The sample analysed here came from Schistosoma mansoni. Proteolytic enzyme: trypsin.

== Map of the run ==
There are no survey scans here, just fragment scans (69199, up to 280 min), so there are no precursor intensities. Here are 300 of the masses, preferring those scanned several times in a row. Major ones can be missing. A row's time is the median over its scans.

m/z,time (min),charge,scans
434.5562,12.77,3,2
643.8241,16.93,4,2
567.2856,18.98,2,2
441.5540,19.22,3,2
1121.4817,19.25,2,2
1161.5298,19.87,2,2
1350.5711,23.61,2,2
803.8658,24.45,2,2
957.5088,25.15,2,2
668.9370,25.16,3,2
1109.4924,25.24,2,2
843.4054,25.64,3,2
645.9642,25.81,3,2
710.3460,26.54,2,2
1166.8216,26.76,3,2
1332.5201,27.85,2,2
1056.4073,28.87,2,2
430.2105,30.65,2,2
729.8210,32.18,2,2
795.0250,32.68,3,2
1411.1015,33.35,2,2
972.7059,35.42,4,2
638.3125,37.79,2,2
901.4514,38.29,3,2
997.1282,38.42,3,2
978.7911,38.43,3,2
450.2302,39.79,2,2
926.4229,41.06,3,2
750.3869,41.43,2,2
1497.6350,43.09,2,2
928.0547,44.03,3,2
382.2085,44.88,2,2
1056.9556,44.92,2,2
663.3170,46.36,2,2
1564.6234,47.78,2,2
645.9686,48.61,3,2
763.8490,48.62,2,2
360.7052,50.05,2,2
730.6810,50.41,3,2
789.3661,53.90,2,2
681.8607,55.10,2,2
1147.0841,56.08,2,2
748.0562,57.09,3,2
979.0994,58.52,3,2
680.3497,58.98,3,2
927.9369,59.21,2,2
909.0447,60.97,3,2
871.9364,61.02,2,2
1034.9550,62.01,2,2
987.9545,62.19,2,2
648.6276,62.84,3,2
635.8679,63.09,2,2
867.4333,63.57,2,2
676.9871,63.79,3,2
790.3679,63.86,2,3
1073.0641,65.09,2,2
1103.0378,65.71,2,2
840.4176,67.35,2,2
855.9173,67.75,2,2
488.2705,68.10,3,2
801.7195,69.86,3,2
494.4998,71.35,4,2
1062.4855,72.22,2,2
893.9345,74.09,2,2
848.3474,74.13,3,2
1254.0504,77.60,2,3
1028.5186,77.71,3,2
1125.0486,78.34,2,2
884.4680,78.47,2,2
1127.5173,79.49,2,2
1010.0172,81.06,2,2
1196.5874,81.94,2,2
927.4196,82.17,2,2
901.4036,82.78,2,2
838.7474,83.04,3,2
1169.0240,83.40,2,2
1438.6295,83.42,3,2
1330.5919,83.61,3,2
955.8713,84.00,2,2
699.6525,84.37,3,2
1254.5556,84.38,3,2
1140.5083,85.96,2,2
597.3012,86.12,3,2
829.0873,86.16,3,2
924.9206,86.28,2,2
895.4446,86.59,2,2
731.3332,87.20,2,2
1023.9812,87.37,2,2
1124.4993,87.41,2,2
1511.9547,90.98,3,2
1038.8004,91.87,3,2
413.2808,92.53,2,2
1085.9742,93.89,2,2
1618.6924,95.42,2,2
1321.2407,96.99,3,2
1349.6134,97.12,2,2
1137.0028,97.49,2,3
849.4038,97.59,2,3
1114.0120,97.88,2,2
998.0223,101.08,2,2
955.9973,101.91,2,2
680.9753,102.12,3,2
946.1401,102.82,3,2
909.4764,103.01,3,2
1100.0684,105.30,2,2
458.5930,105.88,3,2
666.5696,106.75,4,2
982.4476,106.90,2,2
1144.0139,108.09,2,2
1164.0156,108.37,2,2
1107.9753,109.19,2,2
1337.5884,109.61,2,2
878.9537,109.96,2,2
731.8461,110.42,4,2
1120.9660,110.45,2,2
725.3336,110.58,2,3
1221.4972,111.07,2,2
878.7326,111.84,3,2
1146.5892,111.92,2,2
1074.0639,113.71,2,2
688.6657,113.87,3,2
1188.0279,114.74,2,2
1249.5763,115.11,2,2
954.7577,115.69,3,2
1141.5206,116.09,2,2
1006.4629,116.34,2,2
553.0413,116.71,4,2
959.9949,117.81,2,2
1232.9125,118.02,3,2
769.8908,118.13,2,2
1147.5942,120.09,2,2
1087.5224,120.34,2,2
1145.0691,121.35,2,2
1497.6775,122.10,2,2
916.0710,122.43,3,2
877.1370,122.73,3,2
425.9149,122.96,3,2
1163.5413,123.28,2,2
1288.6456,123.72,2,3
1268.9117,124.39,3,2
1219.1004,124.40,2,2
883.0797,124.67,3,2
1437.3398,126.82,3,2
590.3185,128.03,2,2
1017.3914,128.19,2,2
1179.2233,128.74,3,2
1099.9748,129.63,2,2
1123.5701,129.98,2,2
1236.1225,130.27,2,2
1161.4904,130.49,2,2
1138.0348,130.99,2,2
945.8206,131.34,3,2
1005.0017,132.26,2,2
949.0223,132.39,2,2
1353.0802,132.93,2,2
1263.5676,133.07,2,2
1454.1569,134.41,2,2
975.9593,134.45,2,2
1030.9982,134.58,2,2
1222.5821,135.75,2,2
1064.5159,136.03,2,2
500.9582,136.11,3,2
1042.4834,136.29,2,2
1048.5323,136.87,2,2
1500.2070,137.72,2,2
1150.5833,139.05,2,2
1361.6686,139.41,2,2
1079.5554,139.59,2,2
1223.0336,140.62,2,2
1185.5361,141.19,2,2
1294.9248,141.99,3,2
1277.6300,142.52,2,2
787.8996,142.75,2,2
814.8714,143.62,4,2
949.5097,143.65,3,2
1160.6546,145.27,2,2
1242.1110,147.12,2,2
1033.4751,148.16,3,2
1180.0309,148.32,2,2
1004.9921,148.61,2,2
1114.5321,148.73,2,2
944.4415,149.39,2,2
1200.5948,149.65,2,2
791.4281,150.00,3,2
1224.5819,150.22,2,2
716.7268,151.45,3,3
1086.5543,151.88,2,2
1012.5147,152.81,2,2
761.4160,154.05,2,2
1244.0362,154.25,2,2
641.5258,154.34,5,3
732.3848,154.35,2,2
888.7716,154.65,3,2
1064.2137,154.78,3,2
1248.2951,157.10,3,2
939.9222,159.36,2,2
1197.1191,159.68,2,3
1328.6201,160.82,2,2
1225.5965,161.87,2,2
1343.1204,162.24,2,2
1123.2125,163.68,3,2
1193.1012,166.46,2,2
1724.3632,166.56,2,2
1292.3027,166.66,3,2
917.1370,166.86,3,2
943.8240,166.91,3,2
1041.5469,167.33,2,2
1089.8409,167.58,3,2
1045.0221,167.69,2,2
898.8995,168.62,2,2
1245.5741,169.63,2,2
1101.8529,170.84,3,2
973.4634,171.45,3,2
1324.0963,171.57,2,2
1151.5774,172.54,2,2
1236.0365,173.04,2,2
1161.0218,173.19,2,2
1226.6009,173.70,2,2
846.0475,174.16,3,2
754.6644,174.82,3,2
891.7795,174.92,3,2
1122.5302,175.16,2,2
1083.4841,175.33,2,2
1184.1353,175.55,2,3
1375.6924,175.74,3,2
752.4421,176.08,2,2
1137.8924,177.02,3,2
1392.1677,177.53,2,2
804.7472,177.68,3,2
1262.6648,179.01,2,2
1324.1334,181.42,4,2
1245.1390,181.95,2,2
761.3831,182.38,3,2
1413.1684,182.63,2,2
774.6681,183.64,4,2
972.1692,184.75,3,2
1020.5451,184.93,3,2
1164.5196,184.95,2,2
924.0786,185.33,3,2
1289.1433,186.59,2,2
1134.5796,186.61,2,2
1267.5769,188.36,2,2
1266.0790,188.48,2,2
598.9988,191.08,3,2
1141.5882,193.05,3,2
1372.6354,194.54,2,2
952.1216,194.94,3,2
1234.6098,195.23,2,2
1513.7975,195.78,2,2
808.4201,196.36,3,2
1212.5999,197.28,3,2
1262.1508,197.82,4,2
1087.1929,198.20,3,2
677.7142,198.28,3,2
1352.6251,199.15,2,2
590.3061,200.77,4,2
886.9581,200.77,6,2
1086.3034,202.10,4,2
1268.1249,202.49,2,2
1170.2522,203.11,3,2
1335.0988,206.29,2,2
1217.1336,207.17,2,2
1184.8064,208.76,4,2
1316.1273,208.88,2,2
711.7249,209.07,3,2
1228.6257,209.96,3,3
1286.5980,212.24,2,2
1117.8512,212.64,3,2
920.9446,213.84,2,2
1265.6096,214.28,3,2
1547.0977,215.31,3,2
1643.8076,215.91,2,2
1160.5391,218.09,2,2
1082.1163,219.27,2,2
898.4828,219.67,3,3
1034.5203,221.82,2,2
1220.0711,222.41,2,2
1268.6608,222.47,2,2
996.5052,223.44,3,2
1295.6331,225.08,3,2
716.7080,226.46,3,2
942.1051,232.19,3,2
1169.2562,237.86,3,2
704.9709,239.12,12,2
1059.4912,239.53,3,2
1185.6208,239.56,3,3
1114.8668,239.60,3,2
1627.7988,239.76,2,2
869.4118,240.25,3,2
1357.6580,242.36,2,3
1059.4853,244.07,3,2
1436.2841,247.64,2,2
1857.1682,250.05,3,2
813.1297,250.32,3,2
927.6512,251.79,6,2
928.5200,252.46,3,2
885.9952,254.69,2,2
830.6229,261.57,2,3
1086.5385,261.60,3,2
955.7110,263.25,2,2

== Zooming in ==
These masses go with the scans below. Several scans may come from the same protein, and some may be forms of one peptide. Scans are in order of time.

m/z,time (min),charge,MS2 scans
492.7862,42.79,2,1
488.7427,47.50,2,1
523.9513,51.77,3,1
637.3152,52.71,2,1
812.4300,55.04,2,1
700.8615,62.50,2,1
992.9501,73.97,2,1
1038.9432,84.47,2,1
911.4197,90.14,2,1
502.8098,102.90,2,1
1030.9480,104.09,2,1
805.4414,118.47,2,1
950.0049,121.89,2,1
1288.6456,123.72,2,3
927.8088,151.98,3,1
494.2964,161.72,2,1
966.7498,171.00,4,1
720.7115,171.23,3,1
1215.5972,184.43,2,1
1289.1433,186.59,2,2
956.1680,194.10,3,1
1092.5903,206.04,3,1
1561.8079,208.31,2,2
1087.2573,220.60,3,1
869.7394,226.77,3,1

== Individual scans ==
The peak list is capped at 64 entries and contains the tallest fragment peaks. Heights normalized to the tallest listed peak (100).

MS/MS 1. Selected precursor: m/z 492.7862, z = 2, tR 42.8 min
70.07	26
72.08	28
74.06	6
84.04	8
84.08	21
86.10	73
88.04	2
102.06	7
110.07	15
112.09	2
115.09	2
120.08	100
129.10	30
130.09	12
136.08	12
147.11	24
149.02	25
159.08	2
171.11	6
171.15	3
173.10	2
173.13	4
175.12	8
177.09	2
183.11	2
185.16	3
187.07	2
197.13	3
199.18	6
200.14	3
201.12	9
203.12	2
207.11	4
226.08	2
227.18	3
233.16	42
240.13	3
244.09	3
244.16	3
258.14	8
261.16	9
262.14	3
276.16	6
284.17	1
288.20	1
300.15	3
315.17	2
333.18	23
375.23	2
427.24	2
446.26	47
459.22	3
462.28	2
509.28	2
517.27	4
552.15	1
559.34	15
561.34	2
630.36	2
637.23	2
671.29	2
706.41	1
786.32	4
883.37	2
Matches: unknown

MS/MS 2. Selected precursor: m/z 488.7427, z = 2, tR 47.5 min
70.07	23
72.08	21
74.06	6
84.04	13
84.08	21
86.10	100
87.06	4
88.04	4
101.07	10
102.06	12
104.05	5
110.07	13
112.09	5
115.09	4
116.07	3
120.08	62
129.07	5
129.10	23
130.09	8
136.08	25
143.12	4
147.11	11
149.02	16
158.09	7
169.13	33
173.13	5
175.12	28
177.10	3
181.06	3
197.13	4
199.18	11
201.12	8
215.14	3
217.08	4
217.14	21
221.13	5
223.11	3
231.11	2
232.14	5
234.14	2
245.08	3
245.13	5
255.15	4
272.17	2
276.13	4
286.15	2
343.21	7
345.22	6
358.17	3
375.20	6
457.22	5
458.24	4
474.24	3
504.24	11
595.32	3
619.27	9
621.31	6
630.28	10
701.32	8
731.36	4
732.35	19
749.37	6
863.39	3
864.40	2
Matches:
#1 LMLDEAER, very strong, 99%
Fragment matches:
y1 +R 175.12
y3 +AE 375.20
y4 +E 504.24
y5 +D 619.27
y6 +L 732.35
y7 +M 863.39
b2 +LM 245.13
y1-NH3 158.09
y2-H2O 286.15
y3-NH3 358.17
a2 217.14
imm E-H2O 84.04
imm L/I 86.10
imm D 88.04
imm E 102.06
imm M 104.05
imm R-NH3 112.09

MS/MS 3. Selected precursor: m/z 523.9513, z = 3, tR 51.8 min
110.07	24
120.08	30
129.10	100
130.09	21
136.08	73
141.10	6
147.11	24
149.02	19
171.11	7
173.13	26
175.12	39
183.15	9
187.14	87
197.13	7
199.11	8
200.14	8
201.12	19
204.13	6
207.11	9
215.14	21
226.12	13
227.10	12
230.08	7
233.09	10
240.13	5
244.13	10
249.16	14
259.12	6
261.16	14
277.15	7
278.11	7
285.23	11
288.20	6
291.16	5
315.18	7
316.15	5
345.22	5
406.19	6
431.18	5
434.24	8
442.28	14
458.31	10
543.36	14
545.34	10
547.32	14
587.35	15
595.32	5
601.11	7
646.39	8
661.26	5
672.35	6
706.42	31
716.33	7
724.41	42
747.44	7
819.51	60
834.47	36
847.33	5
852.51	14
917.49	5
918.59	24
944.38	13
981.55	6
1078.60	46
Matches:
#1 TLYNPEKHEILGR, very strong, 99%
Fragment matches:
y1 +R 175.12
y3 +LG 345.22
y4 +I 458.31
y5 +E 587.35
y6 +H 724.41
y7 +K 852.51
y8 +E 981.55
y9 +P 1078.60
b2 +TL 215.14
b2-H2O 197.13
a2 187.14
imm H 110.07
imm Y 136.08

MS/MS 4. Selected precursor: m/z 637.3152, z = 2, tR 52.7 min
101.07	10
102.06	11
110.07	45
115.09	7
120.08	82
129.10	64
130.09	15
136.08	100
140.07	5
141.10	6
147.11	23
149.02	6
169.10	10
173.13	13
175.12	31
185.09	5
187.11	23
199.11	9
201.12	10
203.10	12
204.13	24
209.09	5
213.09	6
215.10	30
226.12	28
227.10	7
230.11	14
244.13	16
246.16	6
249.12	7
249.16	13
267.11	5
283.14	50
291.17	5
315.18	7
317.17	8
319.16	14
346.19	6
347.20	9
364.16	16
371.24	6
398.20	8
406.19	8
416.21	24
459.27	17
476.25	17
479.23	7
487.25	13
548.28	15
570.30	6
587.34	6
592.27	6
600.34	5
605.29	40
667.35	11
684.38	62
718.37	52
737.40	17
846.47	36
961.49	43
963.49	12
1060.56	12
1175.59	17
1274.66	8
Matches:
#1 YFPEHIAPN(deam)GK, very strong, 99%
Fragment matches:
y1 +K 147.11
y2 +G 204.13
y3 +N(deam) 319.16
y4 +P 416.21
y5 +A 487.25
y5++ 244.13
y6 +I 600.34
y7 +H 737.40
y9 +PE 963.49
y1-H2O 129.10
y1-NH3 130.09
y2-NH3 187.11
y4-H2O 398.20
a2 283.14
int(PEH) 364.16
int(PEHIA) 548.28
imm E 102.06
imm H 110.07
imm F 120.08
imm Y 136.08

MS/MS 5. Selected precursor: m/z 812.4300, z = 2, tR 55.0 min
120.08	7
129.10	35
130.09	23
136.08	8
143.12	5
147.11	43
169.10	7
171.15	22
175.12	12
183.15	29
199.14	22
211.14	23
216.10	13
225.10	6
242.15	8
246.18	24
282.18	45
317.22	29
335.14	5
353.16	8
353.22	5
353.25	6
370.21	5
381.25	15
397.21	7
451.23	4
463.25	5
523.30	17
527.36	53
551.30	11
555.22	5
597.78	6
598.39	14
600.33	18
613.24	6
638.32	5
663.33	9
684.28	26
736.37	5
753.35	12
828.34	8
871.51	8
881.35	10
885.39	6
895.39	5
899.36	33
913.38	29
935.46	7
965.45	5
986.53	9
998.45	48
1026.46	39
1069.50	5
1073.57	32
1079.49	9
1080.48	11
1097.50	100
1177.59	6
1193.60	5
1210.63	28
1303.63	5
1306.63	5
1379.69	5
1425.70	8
Matches:
#1 VVSQHSDC(cam)LAPIAVK, very strong, 99%
Fragment matches:
y1 +K 147.11
y2 +V 246.18
y3 +A 317.22
y5 +PI 527.36
y6 +A 598.39
y8 +C(cam)L 871.51
y9 +D 986.53
y10 +S 1073.57
y11 +H 1210.63
y13 +SQ 1425.70
b2 +VV 199.14
b5 +SQH 551.30
b6 +S 638.32
b7 +D 753.35
b8 +C(cam) 913.38
b9 +L 1026.46
b10 +A 1097.50
b11++ +P 597.78
y1-H2O 129.10
y1-NH3 130.09
y11-NH3 1193.60
b4-NH3 397.21
b10-H2O 1079.49
b10-NH3 1080.48
a2 171.15
a5 523.30
a8 885.39
a10 1069.50
int(AP) 169.10
int(PI-CO) 183.15
int(PI) 211.14
int(SQ) 216.10
int(HS) 225.10
int(LAP) 282.18
int(SQH-H2O) 335.14
int(SQH) 353.16
int(PIAV) 381.25

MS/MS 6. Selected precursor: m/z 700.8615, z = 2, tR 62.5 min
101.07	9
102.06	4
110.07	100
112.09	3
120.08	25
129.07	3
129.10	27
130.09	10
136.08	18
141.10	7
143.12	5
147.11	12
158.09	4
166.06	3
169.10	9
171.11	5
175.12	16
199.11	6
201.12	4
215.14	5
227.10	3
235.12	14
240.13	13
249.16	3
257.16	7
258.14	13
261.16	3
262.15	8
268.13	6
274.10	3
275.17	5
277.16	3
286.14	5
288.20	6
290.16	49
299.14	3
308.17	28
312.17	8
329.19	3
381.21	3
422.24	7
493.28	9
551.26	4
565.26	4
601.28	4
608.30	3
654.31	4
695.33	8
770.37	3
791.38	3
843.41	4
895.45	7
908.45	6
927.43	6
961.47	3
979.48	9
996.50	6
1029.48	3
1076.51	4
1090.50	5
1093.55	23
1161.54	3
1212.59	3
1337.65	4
Matches:
#1 GIHPTSISDAFQK, very strong, 99%
Fragment matches:
y1 +K 147.11
y2 +Q 275.17
y3 +F 422.24
y4 +A 493.28
y5 +D 608.30
y6 +S 695.33
y8 +SI 895.45
y9 +T 996.50
y10 +P 1093.55
b2 +GI 171.11
b3 +H 308.17
b9 908.45
b10 +A 979.48
y1-H2O 129.10
y1-NH3 130.09
y2-H2O 257.16
y2-NH3 258.14
y7-NH3 791.38
y10-NH3 1076.51
y11-H2O 1212.59
b3-H2O 290.16
b10-H2O 961.47
a2 143.12
int(PT) 199.11
int(SI) 201.12
int(HP) 235.12
int(PTS-H2O) 268.13
int(SDA) 274.10
int(PTS) 286.14
int(PTSISD) 601.28
imm Q 101.07
imm H 110.07
imm F 120.08

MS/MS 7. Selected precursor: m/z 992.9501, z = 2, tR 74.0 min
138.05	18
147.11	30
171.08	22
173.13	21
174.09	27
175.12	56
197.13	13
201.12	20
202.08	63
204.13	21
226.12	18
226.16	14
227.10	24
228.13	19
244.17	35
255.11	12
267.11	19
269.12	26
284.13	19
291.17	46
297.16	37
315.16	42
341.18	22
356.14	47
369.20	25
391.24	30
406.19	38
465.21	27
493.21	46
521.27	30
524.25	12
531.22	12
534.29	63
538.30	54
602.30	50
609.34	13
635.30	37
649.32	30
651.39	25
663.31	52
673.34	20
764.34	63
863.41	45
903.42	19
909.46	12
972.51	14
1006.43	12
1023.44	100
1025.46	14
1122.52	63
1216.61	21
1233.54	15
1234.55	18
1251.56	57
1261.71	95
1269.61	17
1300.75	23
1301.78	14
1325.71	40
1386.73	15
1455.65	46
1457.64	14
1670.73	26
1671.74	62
Matches:
#1 NSIGGTGFEVC(cam)VDDKDSGK, very strong, 99%
Fragment matches:
y1 +K 147.11
y2 +G 204.13
y3 +S 291.17
y4 +D 406.19
y5 +K 534.29
y6 +D 649.32
y7 +D 764.34
y8 +V 863.41
y9 +C(cam) 1023.44
y10 +V 1122.52
y11 +E 1251.56
y13 +GF 1455.65
y16 +GGT 1670.73
b2 +NS 202.08
b3 +I 315.16
y9-NH3 1006.43
y11-H2O 1233.54
y11-NH3 1234.55
b3-H2O 297.16
a2 174.09
int(SI-CO) 173.13
int(SI) 201.12
int(IGG) 228.13

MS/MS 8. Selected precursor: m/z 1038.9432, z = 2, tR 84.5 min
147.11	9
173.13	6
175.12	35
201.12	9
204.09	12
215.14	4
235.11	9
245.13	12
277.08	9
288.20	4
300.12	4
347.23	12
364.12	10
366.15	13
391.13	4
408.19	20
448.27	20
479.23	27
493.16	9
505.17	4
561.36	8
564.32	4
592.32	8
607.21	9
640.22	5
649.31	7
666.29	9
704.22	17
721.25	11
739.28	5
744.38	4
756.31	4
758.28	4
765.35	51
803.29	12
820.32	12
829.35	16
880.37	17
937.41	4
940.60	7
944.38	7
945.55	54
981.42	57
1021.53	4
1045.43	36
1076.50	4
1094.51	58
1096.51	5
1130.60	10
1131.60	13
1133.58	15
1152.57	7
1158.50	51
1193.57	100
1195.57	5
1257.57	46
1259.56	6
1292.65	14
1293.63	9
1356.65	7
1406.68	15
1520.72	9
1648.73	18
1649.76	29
Matches:
#1 TDM(ox)ENNVVITDYTQM(ox)DR, very strong, 99%
Fragment matches:
y1 +R 175.12
y5 666.29
y6 +Y 829.35
y7 +D 944.38
y8 +T 1045.43
y9 +I 1158.50
y10 +V 1257.57
y11 +V 1356.65
b3 +TDM(ox) 364.12
b4 +E 493.16
b5 +N 607.21
b6 +N 721.25
b7 +V 820.32
y6-CH4SO 765.35
y7-CH4SO 880.37
y8-CH4SO 981.42
y9-CH4SO 1094.51
y10-CH4SO 1193.57
y11-CH4SO 1292.65
b3-CH4SO 300.12
b6-NH3 704.22
b7-CH4SO 756.31
b7-NH3 803.29
int(M(ox)EN) 391.13
int(M(ox)ENN) 505.17

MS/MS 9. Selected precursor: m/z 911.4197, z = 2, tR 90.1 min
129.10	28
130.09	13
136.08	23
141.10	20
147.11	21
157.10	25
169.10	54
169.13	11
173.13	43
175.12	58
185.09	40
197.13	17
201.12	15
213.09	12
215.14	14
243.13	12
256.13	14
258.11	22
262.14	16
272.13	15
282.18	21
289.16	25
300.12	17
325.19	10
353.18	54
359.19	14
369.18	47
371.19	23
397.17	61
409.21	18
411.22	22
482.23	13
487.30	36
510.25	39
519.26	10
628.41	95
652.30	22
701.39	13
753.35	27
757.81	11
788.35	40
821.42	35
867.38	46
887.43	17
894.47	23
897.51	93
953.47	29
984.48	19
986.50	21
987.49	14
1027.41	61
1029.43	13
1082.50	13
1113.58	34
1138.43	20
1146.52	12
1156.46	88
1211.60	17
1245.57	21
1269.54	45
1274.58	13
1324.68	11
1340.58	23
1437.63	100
Matches:
#1 SIPSPAIEC(cam)GGTNEFDK, very strong, 99%
Fragment matches:
y1 +K 147.11
y2 +D 262.14
y3 +F 409.21
y5 +NE 652.30
y6 +T 753.35
y8 +GG 867.38
y9 +C(cam) 1027.41
y10 +E 1156.46
y11 +I 1269.54
y12 +A 1340.58
y13 +P 1437.63
b2 +SI 201.12
y1-H2O 129.10
y1-NH3 130.09
a2 173.13
int(SPA) 256.13
int(PAI) 282.18
int(PSPA) 353.18
int(PAIE) 411.22

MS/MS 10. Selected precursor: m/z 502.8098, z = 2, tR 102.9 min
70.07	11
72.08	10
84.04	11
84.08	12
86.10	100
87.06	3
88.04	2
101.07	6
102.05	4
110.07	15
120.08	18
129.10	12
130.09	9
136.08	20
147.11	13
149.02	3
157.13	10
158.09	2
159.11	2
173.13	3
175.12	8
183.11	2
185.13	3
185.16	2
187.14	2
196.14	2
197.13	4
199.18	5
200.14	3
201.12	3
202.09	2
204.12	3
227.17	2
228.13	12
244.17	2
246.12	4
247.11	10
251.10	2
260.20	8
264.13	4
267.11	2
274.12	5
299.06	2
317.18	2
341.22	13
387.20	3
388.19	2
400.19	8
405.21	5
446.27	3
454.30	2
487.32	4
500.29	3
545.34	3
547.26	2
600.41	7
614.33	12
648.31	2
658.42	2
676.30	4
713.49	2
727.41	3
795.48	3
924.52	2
Matches:
#1 QYILNIIK, very strong, 99%
Fragment matches:
y1 +K 147.11
y2 +I 260.20
y4 +NI 487.32
y4++ 244.17
y5 +L 600.41
y6 +I 713.49
b3 +QYI 405.21
y1-H2O 129.10
y1-NH3 130.09
b2-H2O 274.12
b3-H2O 387.20
b3-NH3 388.19
b4-H2O 500.29
b5-H2O 614.33
b6-H2O 727.41
a1 101.07
a2 264.13
int(IL-CO) 199.18
int(LN-CO) 200.14
int(IL) 227.17
int(LN) 228.13
int(ILN) 341.22
int(ILNI) 454.30
imm Q-NH3 84.04
imm K-NH3 84.08
imm L/I 86.10
imm N 87.06
imm Y 136.08
Another precursor seems to contribute: AIQLDYSSAHEHLVSALR, charge 4, m/z 503.27; its peaks: y1 175.12, b2 185.13, y4 446.27, y5 545.34, y7 795.48, y8 924.52

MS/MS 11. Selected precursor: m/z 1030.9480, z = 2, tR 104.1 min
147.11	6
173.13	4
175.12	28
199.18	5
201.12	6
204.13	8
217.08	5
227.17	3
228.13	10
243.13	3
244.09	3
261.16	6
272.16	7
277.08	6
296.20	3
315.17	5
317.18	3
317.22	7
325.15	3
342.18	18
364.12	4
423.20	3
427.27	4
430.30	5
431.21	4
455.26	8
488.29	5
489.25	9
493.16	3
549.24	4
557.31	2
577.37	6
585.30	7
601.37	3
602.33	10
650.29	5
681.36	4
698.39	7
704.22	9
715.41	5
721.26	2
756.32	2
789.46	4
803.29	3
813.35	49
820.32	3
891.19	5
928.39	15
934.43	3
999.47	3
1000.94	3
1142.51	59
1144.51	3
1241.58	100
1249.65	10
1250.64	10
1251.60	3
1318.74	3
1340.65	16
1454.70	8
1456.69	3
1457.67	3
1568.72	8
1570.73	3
Against scan 8, the neutral mass is about 15.99 Da lighter. The peaks in common include scan 8's b3, b4, b6, b7 and y1. Moved by the same mass: scan 8's y5 to 650.29, y6 to 813.35, y7 to 928.39, y9 to 1142.51, y10 to 1241.58.
Matches:
#1 TDM(ox)ENNVVITDYTQMDR, very strong, 99%
Fragment matches:
y1 +R 175.12
y4 +QMD 549.24
y5 +T 650.29
y6 +Y 813.35
y7 +D 928.39
y9 +IT 1142.51
y10 +V 1241.58
y11 +V 1340.65
y12 +N 1454.70
y13 +N 1568.72
b2 +TD 217.08
b3 +M(ox) 364.12
b4 +E 493.16
b6 +NN 721.26
b7 +V 820.32
b6-NH3 704.22
b7-CH4SO 756.32
b7-NH3 803.29
int(EN) 244.09
int(M(ox)E) 277.08

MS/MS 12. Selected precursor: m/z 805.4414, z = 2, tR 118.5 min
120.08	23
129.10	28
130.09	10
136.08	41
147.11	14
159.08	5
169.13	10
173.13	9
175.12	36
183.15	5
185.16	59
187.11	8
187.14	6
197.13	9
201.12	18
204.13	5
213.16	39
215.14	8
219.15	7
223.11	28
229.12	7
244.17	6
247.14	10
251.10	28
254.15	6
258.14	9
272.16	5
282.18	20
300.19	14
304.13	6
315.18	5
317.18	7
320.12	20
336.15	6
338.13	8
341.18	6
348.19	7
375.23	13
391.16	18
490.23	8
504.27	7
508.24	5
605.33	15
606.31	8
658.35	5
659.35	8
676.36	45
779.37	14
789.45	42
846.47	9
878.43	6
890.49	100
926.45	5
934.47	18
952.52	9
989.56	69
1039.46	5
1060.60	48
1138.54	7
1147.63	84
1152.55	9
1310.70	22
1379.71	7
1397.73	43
Matches:
#1 LVSYSAVTLATETVR, very strong, 99%
Fragment matches:
y1 +R 175.12
y3 +TV 375.23
y5 +TE 605.33
y6 +A 676.36
y7 +L 789.45
y8 +T 890.49
y9 +V 989.56
y10 +A 1060.60
y11 +S 1147.63
y12 +Y 1310.70
y13 +S 1397.73
b2 +LV 213.16
b3 +S 300.19
y6-H2O 658.35
y13-H2O 1379.71
b3-H2O 282.18
a2 185.16
int(SA) 159.08
int(VT-CO) 173.13
int(VS) 187.11
int(TL-CO) 187.14
int(TL-H2O) 197.13
int(VT) 201.12
int(TL) 215.14
int(SY-CO) 223.11
int(SY) 251.10
int(AVT-H2O) 254.15
int(SAV) 258.14
int(AVT) 272.16
int(SYS-H2O) 320.12
int(SYS) 338.13
imm Y 136.08

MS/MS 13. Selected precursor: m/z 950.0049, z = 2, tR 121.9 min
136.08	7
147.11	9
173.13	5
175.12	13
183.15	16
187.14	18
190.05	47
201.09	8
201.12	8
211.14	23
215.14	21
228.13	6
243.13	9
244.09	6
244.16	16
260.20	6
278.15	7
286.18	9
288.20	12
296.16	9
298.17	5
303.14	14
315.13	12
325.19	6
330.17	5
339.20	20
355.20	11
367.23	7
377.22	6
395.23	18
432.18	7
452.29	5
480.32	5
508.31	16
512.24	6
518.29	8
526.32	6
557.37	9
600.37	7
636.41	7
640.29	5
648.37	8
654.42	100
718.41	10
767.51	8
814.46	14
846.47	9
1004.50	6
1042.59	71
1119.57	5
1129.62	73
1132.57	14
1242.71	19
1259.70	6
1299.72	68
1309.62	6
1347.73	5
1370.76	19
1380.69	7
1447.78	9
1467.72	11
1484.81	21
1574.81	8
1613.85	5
Matches:
#1 TLAENAGLSPVQTVTELR, very strong, 99%
Fragment matches:
y1 +R 175.12
y2 +L 288.20
y4 +TE 518.29
y6 +TV 718.41
y7 +Q 846.47
y9 +PV 1042.59
y10 +S 1129.62
y11 +L 1242.71
y12 +G 1299.72
y13 +A 1370.76
y14 +N 1484.81
y15 +E 1613.85
b2 +TL 215.14
b3 +A 286.18
b5-NH3 512.24
b7-NH3 640.29
a2 187.14
int(LS-CO) 173.13
int(AE) 201.09
int(LS) 201.12
int(VQ) 228.13
int(EL) 243.13
int(LSP) 298.17
int(AEN) 315.13
int(PVQ) 325.19
int(VTE) 330.17
int(GLSP) 355.20

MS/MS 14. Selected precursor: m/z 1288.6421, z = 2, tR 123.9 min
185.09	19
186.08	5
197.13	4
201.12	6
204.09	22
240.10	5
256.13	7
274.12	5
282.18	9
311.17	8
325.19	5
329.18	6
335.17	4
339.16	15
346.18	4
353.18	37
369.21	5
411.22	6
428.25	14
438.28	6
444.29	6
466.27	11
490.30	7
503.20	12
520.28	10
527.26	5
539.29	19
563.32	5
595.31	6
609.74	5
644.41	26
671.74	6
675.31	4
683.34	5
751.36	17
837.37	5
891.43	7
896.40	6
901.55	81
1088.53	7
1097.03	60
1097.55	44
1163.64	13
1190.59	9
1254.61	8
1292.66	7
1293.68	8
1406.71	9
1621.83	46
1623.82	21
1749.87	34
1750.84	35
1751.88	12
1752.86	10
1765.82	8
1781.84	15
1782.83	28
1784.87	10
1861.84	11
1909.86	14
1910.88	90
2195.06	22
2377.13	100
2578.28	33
Against scan 9, this peptide measures about 754.44 Da heavier. Shared peaks include that scan's b2. Shifted by that mass: that scan's y1 to 901.55 (y8 here), y3 to 1163.64 (y10 here), y8 to 1621.83 (y15 here), y9 to 1781.84 (y16 here), y10 to 1910.88 (y17 here).
Matches:
#1 SIPSPAIEC(cam)GGTNEFDKESLGIVR, strong, 90%
Fragment matches:
y4 444.29
y6 +SL 644.41
y8 +KE 901.55
y10 +FD 1163.64
y12 +NE 1406.71
y15 +GGT 1621.83
y16 +C(cam) 1781.84
y16++ 891.43
y17 +E 1910.88
b2 +SI 201.12
int(SPA) 256.13
int(PAI) 282.18
int(PSPA) 353.18
int(SPAI) 369.21
int(PAIE) 411.22
int(PSPAI) 466.27
int(PSPAIE) 595.31

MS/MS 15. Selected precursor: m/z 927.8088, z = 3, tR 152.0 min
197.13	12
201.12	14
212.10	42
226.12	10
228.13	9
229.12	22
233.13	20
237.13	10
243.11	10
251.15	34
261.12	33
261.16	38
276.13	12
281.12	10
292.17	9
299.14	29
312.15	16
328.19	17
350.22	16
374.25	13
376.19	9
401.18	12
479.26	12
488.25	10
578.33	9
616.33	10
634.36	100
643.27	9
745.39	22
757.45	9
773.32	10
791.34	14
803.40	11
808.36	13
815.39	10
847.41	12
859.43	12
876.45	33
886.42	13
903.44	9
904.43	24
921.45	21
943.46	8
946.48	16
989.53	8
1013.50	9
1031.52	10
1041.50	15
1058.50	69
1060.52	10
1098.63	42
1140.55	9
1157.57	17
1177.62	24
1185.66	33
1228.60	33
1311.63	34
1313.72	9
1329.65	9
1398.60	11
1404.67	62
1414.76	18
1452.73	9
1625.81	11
Matches:
#1 PNSFNTFIHVATFQSTINQPYINK, very strong, 99%
Fragment matches:
y2 +NK 261.16
y3 +I 374.25
y5 +PY 634.36
y7 +NQ 876.45
y8 +I 989.53
y10 +ST 1177.62
y12 +FQ 1452.73
b2 +PN 212.10
b3 +S 299.14
b7 808.36
b8 +I 921.45
b9 +H 1058.50
b10 +V 1157.57
b11 +A 1228.60
b12 +T 1329.65
y6-NH3 745.39
y7-NH3 859.43
b3-H2O 281.12
b6-H2O 643.27
b7-NH3 791.34
b8-H2O 903.44
b8-NH3 904.43
b9-NH3 1041.50
b10-NH3 1140.55
b12-H2O 1311.63
int(QP) 226.12
int(IN) 228.13
int(PY-CO) 233.13
int(HV) 237.13
int(NQ) 243.11
int(IH) 251.15
int(PY) 261.12
int(FQ) 276.13
int(IHV) 350.22
int(PYIN) 488.25

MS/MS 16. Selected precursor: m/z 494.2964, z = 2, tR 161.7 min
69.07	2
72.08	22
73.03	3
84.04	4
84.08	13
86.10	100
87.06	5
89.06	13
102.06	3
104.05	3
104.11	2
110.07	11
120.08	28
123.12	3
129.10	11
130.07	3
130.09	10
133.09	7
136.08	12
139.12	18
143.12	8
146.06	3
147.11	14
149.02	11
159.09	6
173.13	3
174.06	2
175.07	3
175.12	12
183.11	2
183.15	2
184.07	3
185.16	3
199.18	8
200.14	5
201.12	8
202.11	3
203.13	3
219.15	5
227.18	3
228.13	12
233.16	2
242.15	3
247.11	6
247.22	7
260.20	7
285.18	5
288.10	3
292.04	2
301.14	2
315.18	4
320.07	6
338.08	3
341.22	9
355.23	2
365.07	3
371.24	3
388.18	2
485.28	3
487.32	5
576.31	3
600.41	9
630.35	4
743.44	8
Against scan 10, the neutral mass is about 17.03 Da lighter. Shared peaks include that scan's y1, y2, y4 and y5. Moved by the same mass: scan 10's b3 to 388.18.
Matches:
#1 (pyro)-QYILNIIK, very strong, 98%
Fragment matches:
y1 +K 147.11
y2 +I 260.20
y4 +NI 487.32
y5 +L 600.41
b3 +(pyro)-QYI 388.18
y1-H2O 129.10
y1-NH3 130.09
a1 84.04
a2 247.11
int(ILN) 341.22
imm K-NH3 84.08
imm L/I 86.10
imm N 87.06
imm Y 136.08

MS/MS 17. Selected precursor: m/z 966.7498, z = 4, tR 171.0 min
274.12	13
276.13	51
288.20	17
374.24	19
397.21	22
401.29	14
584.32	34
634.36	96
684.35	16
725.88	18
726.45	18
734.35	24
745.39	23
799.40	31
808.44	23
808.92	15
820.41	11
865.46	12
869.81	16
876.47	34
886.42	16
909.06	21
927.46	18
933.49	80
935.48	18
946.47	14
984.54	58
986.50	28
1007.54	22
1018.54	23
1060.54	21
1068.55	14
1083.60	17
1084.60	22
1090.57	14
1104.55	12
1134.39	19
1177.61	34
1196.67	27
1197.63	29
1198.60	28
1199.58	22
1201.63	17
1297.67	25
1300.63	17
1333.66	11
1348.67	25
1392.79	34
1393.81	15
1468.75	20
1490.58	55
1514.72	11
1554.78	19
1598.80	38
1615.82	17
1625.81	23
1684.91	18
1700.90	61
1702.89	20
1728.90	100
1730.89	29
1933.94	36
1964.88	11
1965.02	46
Compared with scan 15, this peptide measures about 1082.57 Da heavier. Shared peaks include that scan's y3, y5, y7 and y10.
Matches:
#1 FQPGIELAARPNSFNTFIHVATFQSTINQPYINK, weak, 60%
Fragment matches:
y3 +INK 374.24
y5 +PY 634.36
y7 +NQ 876.47
y9 +TI 1090.57
y10 +S 1177.61
b2 +FQ 276.13
b10 1083.60
b29++ 1615.82
y6-NH3 745.39
y23-H2O++ 1333.66
b15-NH3 1625.81
b22-H2O++ 1197.63
int(PGIE) 397.21

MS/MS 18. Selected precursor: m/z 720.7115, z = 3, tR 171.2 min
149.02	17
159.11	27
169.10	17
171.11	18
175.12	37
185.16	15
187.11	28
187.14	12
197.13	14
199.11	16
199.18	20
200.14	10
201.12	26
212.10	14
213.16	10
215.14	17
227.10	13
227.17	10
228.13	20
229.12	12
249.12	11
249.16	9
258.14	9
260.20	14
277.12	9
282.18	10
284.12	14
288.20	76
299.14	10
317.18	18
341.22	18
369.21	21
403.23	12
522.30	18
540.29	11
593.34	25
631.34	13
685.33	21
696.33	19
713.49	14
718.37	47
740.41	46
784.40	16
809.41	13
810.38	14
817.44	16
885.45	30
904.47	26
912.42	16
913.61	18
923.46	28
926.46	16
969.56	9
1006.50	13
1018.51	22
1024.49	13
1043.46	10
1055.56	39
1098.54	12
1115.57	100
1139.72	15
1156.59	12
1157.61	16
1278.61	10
Matches:
#1 SVLSVIDPAYPNSVSLDDIR, very strong, 99%
Fragment matches:
y1 +R 175.12
y2 +I 288.20
y3 +D 403.23
y5 +LD 631.34
y6 +S 718.37
y7 +V 817.44
y8 +S 904.47
y9 +N 1018.51
y10 +P 1115.57
y11 +Y 1278.61
b2 +SV 187.11
y10-NH3 1098.54
b2-H2O 169.10
b3-H2O 282.18
b4-H2O 369.21
a2 159.11
int(DPA) 284.12
int(PNS) 299.14

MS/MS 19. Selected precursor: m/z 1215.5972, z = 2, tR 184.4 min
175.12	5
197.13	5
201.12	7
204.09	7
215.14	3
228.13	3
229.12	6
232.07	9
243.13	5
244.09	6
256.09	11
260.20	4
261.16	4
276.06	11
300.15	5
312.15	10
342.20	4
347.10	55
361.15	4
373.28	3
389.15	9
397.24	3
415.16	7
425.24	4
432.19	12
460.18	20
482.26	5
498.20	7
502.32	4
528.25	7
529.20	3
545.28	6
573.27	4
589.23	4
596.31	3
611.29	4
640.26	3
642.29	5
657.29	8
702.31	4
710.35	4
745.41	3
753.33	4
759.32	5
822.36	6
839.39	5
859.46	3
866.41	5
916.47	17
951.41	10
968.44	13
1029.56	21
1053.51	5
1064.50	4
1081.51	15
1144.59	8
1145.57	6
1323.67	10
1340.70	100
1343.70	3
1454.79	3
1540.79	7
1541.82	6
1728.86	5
Matches:
#1 AC(cam)DILEGMSIPVDLGNNEELIK, very strong, 99%
Fragment matches:
y2 +IK 260.20
y3 +L 373.28
y4 +E 502.32
y6 +NE 745.41
y7 +N 859.46
y8 +G 916.47
y9 +L 1029.56
y10 +D 1144.59
y12 +PV 1340.70
y14 +SI 1540.79
y16 +GM 1728.86
b2 +AC(cam) 232.07
b3 +D 347.10
b4 +I 460.18
b5 +L 573.27
b6 +E 702.31
b7 +G 759.32
y12-NH3 1323.67
a4 432.19
a5 545.28
int(PV) 197.13
int(SI) 201.12
int(LE-CO) 215.14
int(DI) 229.12
int(LE) 243.13
int(NE) 244.09
int(C(cam)D) 276.06
int(LEG) 300.15
int(PVD) 312.15
int(DIL) 342.20
int(C(cam)DI) 389.15
int(SIPV) 397.24
int(IPVD) 425.24
int(PVDLG) 482.26
int(PVDLGN) 596.31

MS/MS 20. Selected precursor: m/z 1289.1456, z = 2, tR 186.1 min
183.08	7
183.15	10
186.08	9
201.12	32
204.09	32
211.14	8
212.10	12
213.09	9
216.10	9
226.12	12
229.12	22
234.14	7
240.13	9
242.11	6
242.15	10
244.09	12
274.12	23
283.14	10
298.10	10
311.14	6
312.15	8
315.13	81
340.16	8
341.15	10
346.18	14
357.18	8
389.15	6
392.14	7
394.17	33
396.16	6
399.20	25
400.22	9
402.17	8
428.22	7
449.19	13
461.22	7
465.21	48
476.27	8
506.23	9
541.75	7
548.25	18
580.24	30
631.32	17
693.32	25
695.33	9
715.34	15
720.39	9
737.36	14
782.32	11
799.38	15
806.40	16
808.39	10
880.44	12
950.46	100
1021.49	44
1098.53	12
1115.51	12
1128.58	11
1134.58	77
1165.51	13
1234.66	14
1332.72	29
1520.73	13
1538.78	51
Matches:
#1 AQDIEAGDGTTSVVVLAGSLLDAC(cam)SK, strong, 90%
Fragment matches:
y2 +SK 234.14
y3 +C(cam) 394.17
y4 +A 465.21
y5 +D 580.24
y6 +L 693.32
y7 +L 806.40
y9 +GS 950.46
y10 +A 1021.49
y11 +L 1134.58
y13 +VV 1332.72
b3 +AQD 315.13
b4 +I 428.22
b2-NH3 183.08
b3-NH3 298.10
b8-H2O 782.32
b16-H2O 1538.78
a4 400.22
int(SL) 201.12
int(AGS) 216.10
int(DI) 229.12
int(LAG) 242.15
int(QD) 244.09
int(QDI) 357.18

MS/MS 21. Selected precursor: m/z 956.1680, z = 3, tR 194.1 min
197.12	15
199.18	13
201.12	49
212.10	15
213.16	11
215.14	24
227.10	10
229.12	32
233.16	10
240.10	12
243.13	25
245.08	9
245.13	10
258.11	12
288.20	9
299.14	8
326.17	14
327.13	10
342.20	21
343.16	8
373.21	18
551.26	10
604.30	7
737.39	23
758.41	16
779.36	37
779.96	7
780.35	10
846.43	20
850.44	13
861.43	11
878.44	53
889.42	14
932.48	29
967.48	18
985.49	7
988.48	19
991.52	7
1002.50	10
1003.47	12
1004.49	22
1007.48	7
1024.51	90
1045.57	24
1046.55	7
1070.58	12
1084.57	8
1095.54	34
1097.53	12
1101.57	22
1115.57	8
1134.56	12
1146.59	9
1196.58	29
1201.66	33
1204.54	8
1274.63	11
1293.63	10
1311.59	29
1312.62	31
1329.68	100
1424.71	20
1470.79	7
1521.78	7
Matches:
#1 DILVDGVHHTLEILDTAGTEQFSSLR, strong, 90%
Fragment matches:
y2 +LR 288.20
y6 737.39
y8 +TE 967.48
y9 +G 1024.51
y10 +A 1095.54
y11 +T 1196.58
y13 +LD 1424.71
b2 +DI 229.12
b3 +L 342.20
b12 1329.68
y9-NH3 1007.48
y17-NH3++ 932.48
a2 201.12

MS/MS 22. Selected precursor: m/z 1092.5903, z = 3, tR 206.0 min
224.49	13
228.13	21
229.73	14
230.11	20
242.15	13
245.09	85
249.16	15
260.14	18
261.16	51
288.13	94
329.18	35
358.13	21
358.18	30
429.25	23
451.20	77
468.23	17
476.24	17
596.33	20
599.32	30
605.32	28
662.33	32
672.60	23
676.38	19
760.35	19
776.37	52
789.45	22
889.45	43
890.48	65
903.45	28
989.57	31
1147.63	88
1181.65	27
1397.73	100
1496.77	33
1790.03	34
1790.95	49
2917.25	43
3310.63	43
Relative to scan 12, this peptide measures about 1665.88 Da heavier. The peaks in common include that scan's y5, y7, y8, y9, y11 and y13.
Matches:
#1 TGAVVDILAQNVIQPM(ox)LVSYSAVTLATETVR, strong, 90%
Fragment matches:
y5 605.32
y7 +LA 789.45
y8 +T 890.48
y9 +V 989.57
y11 +SA 1147.63
y13 +SY 1397.73
y14 +V 1496.77
b3 +TGA 230.11
b4 +V 329.18
b12 1181.65
int(GAV) 228.13
int(PM(ox)L) 358.18

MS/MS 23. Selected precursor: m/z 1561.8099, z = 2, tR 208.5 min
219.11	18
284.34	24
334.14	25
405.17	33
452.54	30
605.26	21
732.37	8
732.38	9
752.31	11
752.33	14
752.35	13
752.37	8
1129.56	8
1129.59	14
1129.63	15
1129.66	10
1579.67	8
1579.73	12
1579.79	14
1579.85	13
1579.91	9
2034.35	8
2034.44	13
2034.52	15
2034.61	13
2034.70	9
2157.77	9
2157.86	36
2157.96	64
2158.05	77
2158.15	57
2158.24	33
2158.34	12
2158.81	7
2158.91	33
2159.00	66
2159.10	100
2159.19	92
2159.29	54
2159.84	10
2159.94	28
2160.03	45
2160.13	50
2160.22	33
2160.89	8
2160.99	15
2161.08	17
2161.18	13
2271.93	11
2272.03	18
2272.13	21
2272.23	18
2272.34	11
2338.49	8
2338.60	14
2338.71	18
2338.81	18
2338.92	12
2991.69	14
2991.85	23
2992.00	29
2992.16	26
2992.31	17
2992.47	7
Matches:
#1 AFADAFEVIPYTLAENAGLSPVQTVTELR, weak, 60%
Fragment matches:
y10 1129.63
y20 2159.10
y21 +I 2272.23
b2 +AF 219.11
b4 +AD 405.17
b7 +AFE 752.33
b21-H2O 2160.03
b21-NH3 2161.08

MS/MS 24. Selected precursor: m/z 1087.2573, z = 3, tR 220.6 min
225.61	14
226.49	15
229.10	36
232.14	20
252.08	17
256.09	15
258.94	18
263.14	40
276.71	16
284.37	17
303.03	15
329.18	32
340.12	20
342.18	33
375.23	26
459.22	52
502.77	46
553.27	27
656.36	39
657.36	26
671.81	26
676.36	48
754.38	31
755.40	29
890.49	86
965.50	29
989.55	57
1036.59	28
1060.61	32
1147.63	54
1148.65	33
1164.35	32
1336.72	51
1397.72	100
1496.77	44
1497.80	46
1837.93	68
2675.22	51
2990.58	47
Relative to scan 22, this peptide measures about 16.00 Da lighter. Shared peaks include scan 22's b4, y8, y9, y11, y13 and y14.
Matches:
#1 TGAVVDILAQNVIQPMLVSYSAVTLATETVR, strong, 90%
Fragment matches:
y3 +TVR 375.23
y6 +ATE 676.36
y8 +TL 890.49
y9 +V 989.55
y10 +A 1060.61
y11 +S 1147.63
y13 +SY 1397.72
y14 +V 1496.77
b4 329.18
b7 +VDI 656.36
int(PML) 342.18

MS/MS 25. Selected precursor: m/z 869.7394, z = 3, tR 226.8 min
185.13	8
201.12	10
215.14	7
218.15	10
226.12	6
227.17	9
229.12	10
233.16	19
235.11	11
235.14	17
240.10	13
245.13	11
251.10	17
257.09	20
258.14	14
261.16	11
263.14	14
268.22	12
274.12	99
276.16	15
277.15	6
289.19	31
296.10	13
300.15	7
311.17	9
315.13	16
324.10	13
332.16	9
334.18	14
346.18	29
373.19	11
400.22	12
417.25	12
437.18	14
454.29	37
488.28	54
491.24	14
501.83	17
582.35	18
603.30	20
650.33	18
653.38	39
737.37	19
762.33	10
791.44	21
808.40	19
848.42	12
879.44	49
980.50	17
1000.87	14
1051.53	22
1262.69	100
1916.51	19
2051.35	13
Matches: unassigned

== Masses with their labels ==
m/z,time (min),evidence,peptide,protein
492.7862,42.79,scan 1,unlabelled,-
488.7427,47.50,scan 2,LMLDEAER,T-complex protein 1 subunit delta (G4VHD9)
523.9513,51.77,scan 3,TLYNPEKHEILGR,Sodium/potassium-transporting ATPase subunit beta (A0A5K4FAC5)
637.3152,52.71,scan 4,YFPEHIAPN(deam)GK,Sodium/potassium-transporting ATPase subunit beta (A0A5K4FAC5)
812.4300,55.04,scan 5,VVSQHSDC(cam)LAPIAVK,T-complex protein 1 subunit delta (G4VHD9)
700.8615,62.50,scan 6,GIHPTSISDAFQK,T-complex protein 1 subunit delta (G4VHD9)
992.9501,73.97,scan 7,NSIGGTGFEVC(cam)VDDKDSGK,Sodium/potassium-transporting ATPase subunit beta (A0A5K4FAC5)
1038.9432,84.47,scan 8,TDM(ox)ENNVVITDYTQM(ox)DR,T-complex protein 1 subunit delta (G4VHD9)
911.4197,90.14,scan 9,SIPSPAIEC(cam)GGTNEFDK,Sodium/potassium-transporting ATPase subunit beta (A0A5K4FAC5)
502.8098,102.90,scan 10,QYILNIIK,T-complex protein 1 subunit delta (G4VHD9)
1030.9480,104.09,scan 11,TDM(ox)ENNVVITDYTQMDR,T-complex protein 1 subunit delta (G4VHD9)
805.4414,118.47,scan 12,LVSYSAVTLATETVR,T-complex protein 1 subunit delta (G4VHD9)
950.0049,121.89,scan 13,TLAENAGLSPVQTVTELR,T-complex protein 1 subunit delta (G4VHD9)
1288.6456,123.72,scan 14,SIPSPAIEC(cam)GGTNEFDKESLGIVR,Sodium/potassium-transporting ATPase subunit beta (A0A5K4FAC5)
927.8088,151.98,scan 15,PNSFNTFIHVATFQSTINQPYINK,Sodium/potassium-transporting ATPase subunit beta (A0A5K4FAC5)
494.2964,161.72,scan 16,(pyro)-QYILNIIK,T-complex protein 1 subunit delta (G4VHD9)
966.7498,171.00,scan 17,FQPGIELAARPNSFNTFIHVATFQSTINQPYINK (uncertain),"Sodium/potassium-transporting ATPase subunit beta (A0A5K4FAC5), if the peptide is right"
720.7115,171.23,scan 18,SVLSVIDPAYPNSVSLDDIR,T-complex protein 1 subunit delta (G4VHD9)
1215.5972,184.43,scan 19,AC(cam)DILEGMSIPVDLGNNEELIK,T-complex protein 1 subunit delta (G4VHD9)
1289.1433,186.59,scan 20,AQDIEAGDGTTSVVVLAGSLLDAC(cam)SK,T-complex protein 1 subunit delta (G4VHD9)
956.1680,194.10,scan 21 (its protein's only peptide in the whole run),DILVDGVHHTLEILDTAGTEQFSSLR,Small monomeric GTPase (A0A3Q0KLD4) (rests on one peptide)
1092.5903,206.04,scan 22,TGAVVDILAQNVIQPM(ox)LVSYSAVTLATETVR,T-complex protein 1 subunit delta (G4VHD9)
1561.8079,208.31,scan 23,AFADAFEVIPYTLAENAGLSPVQTVTELR (uncertain),"T-complex protein 1 subunit delta (G4VHD9), if the peptide is right"
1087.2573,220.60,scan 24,TGAVVDILAQNVIQPMLVSYSAVTLATETVR,T-complex protein 1 subunit delta (G4VHD9)
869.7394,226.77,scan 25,unlabelled,-

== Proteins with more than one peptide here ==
- Scans 2, 5, 6, 8, 10, 11, 12, 13, 16, 18, 19, 20, 22 and 24: 11 peptides of T-complex protein 1 subunit delta (G4VHD9). These scans cover residues 95-120, 125-137, 142-163, 173-207, 257-273, 280-287, 393-400, 461-478 and 494-524 of its 538 residues. Scan 23 may belong here too.
- Scans 3, 4, 7, 9, 14 and 15: 6 peptides of Sodium/potassium-transporting ATPase subunit beta (A0A5K4FAC5). These scans cover residues 16-28, 89-112, 186-220 and 267-285 of its 285 residues. Scan 17 may belong here too.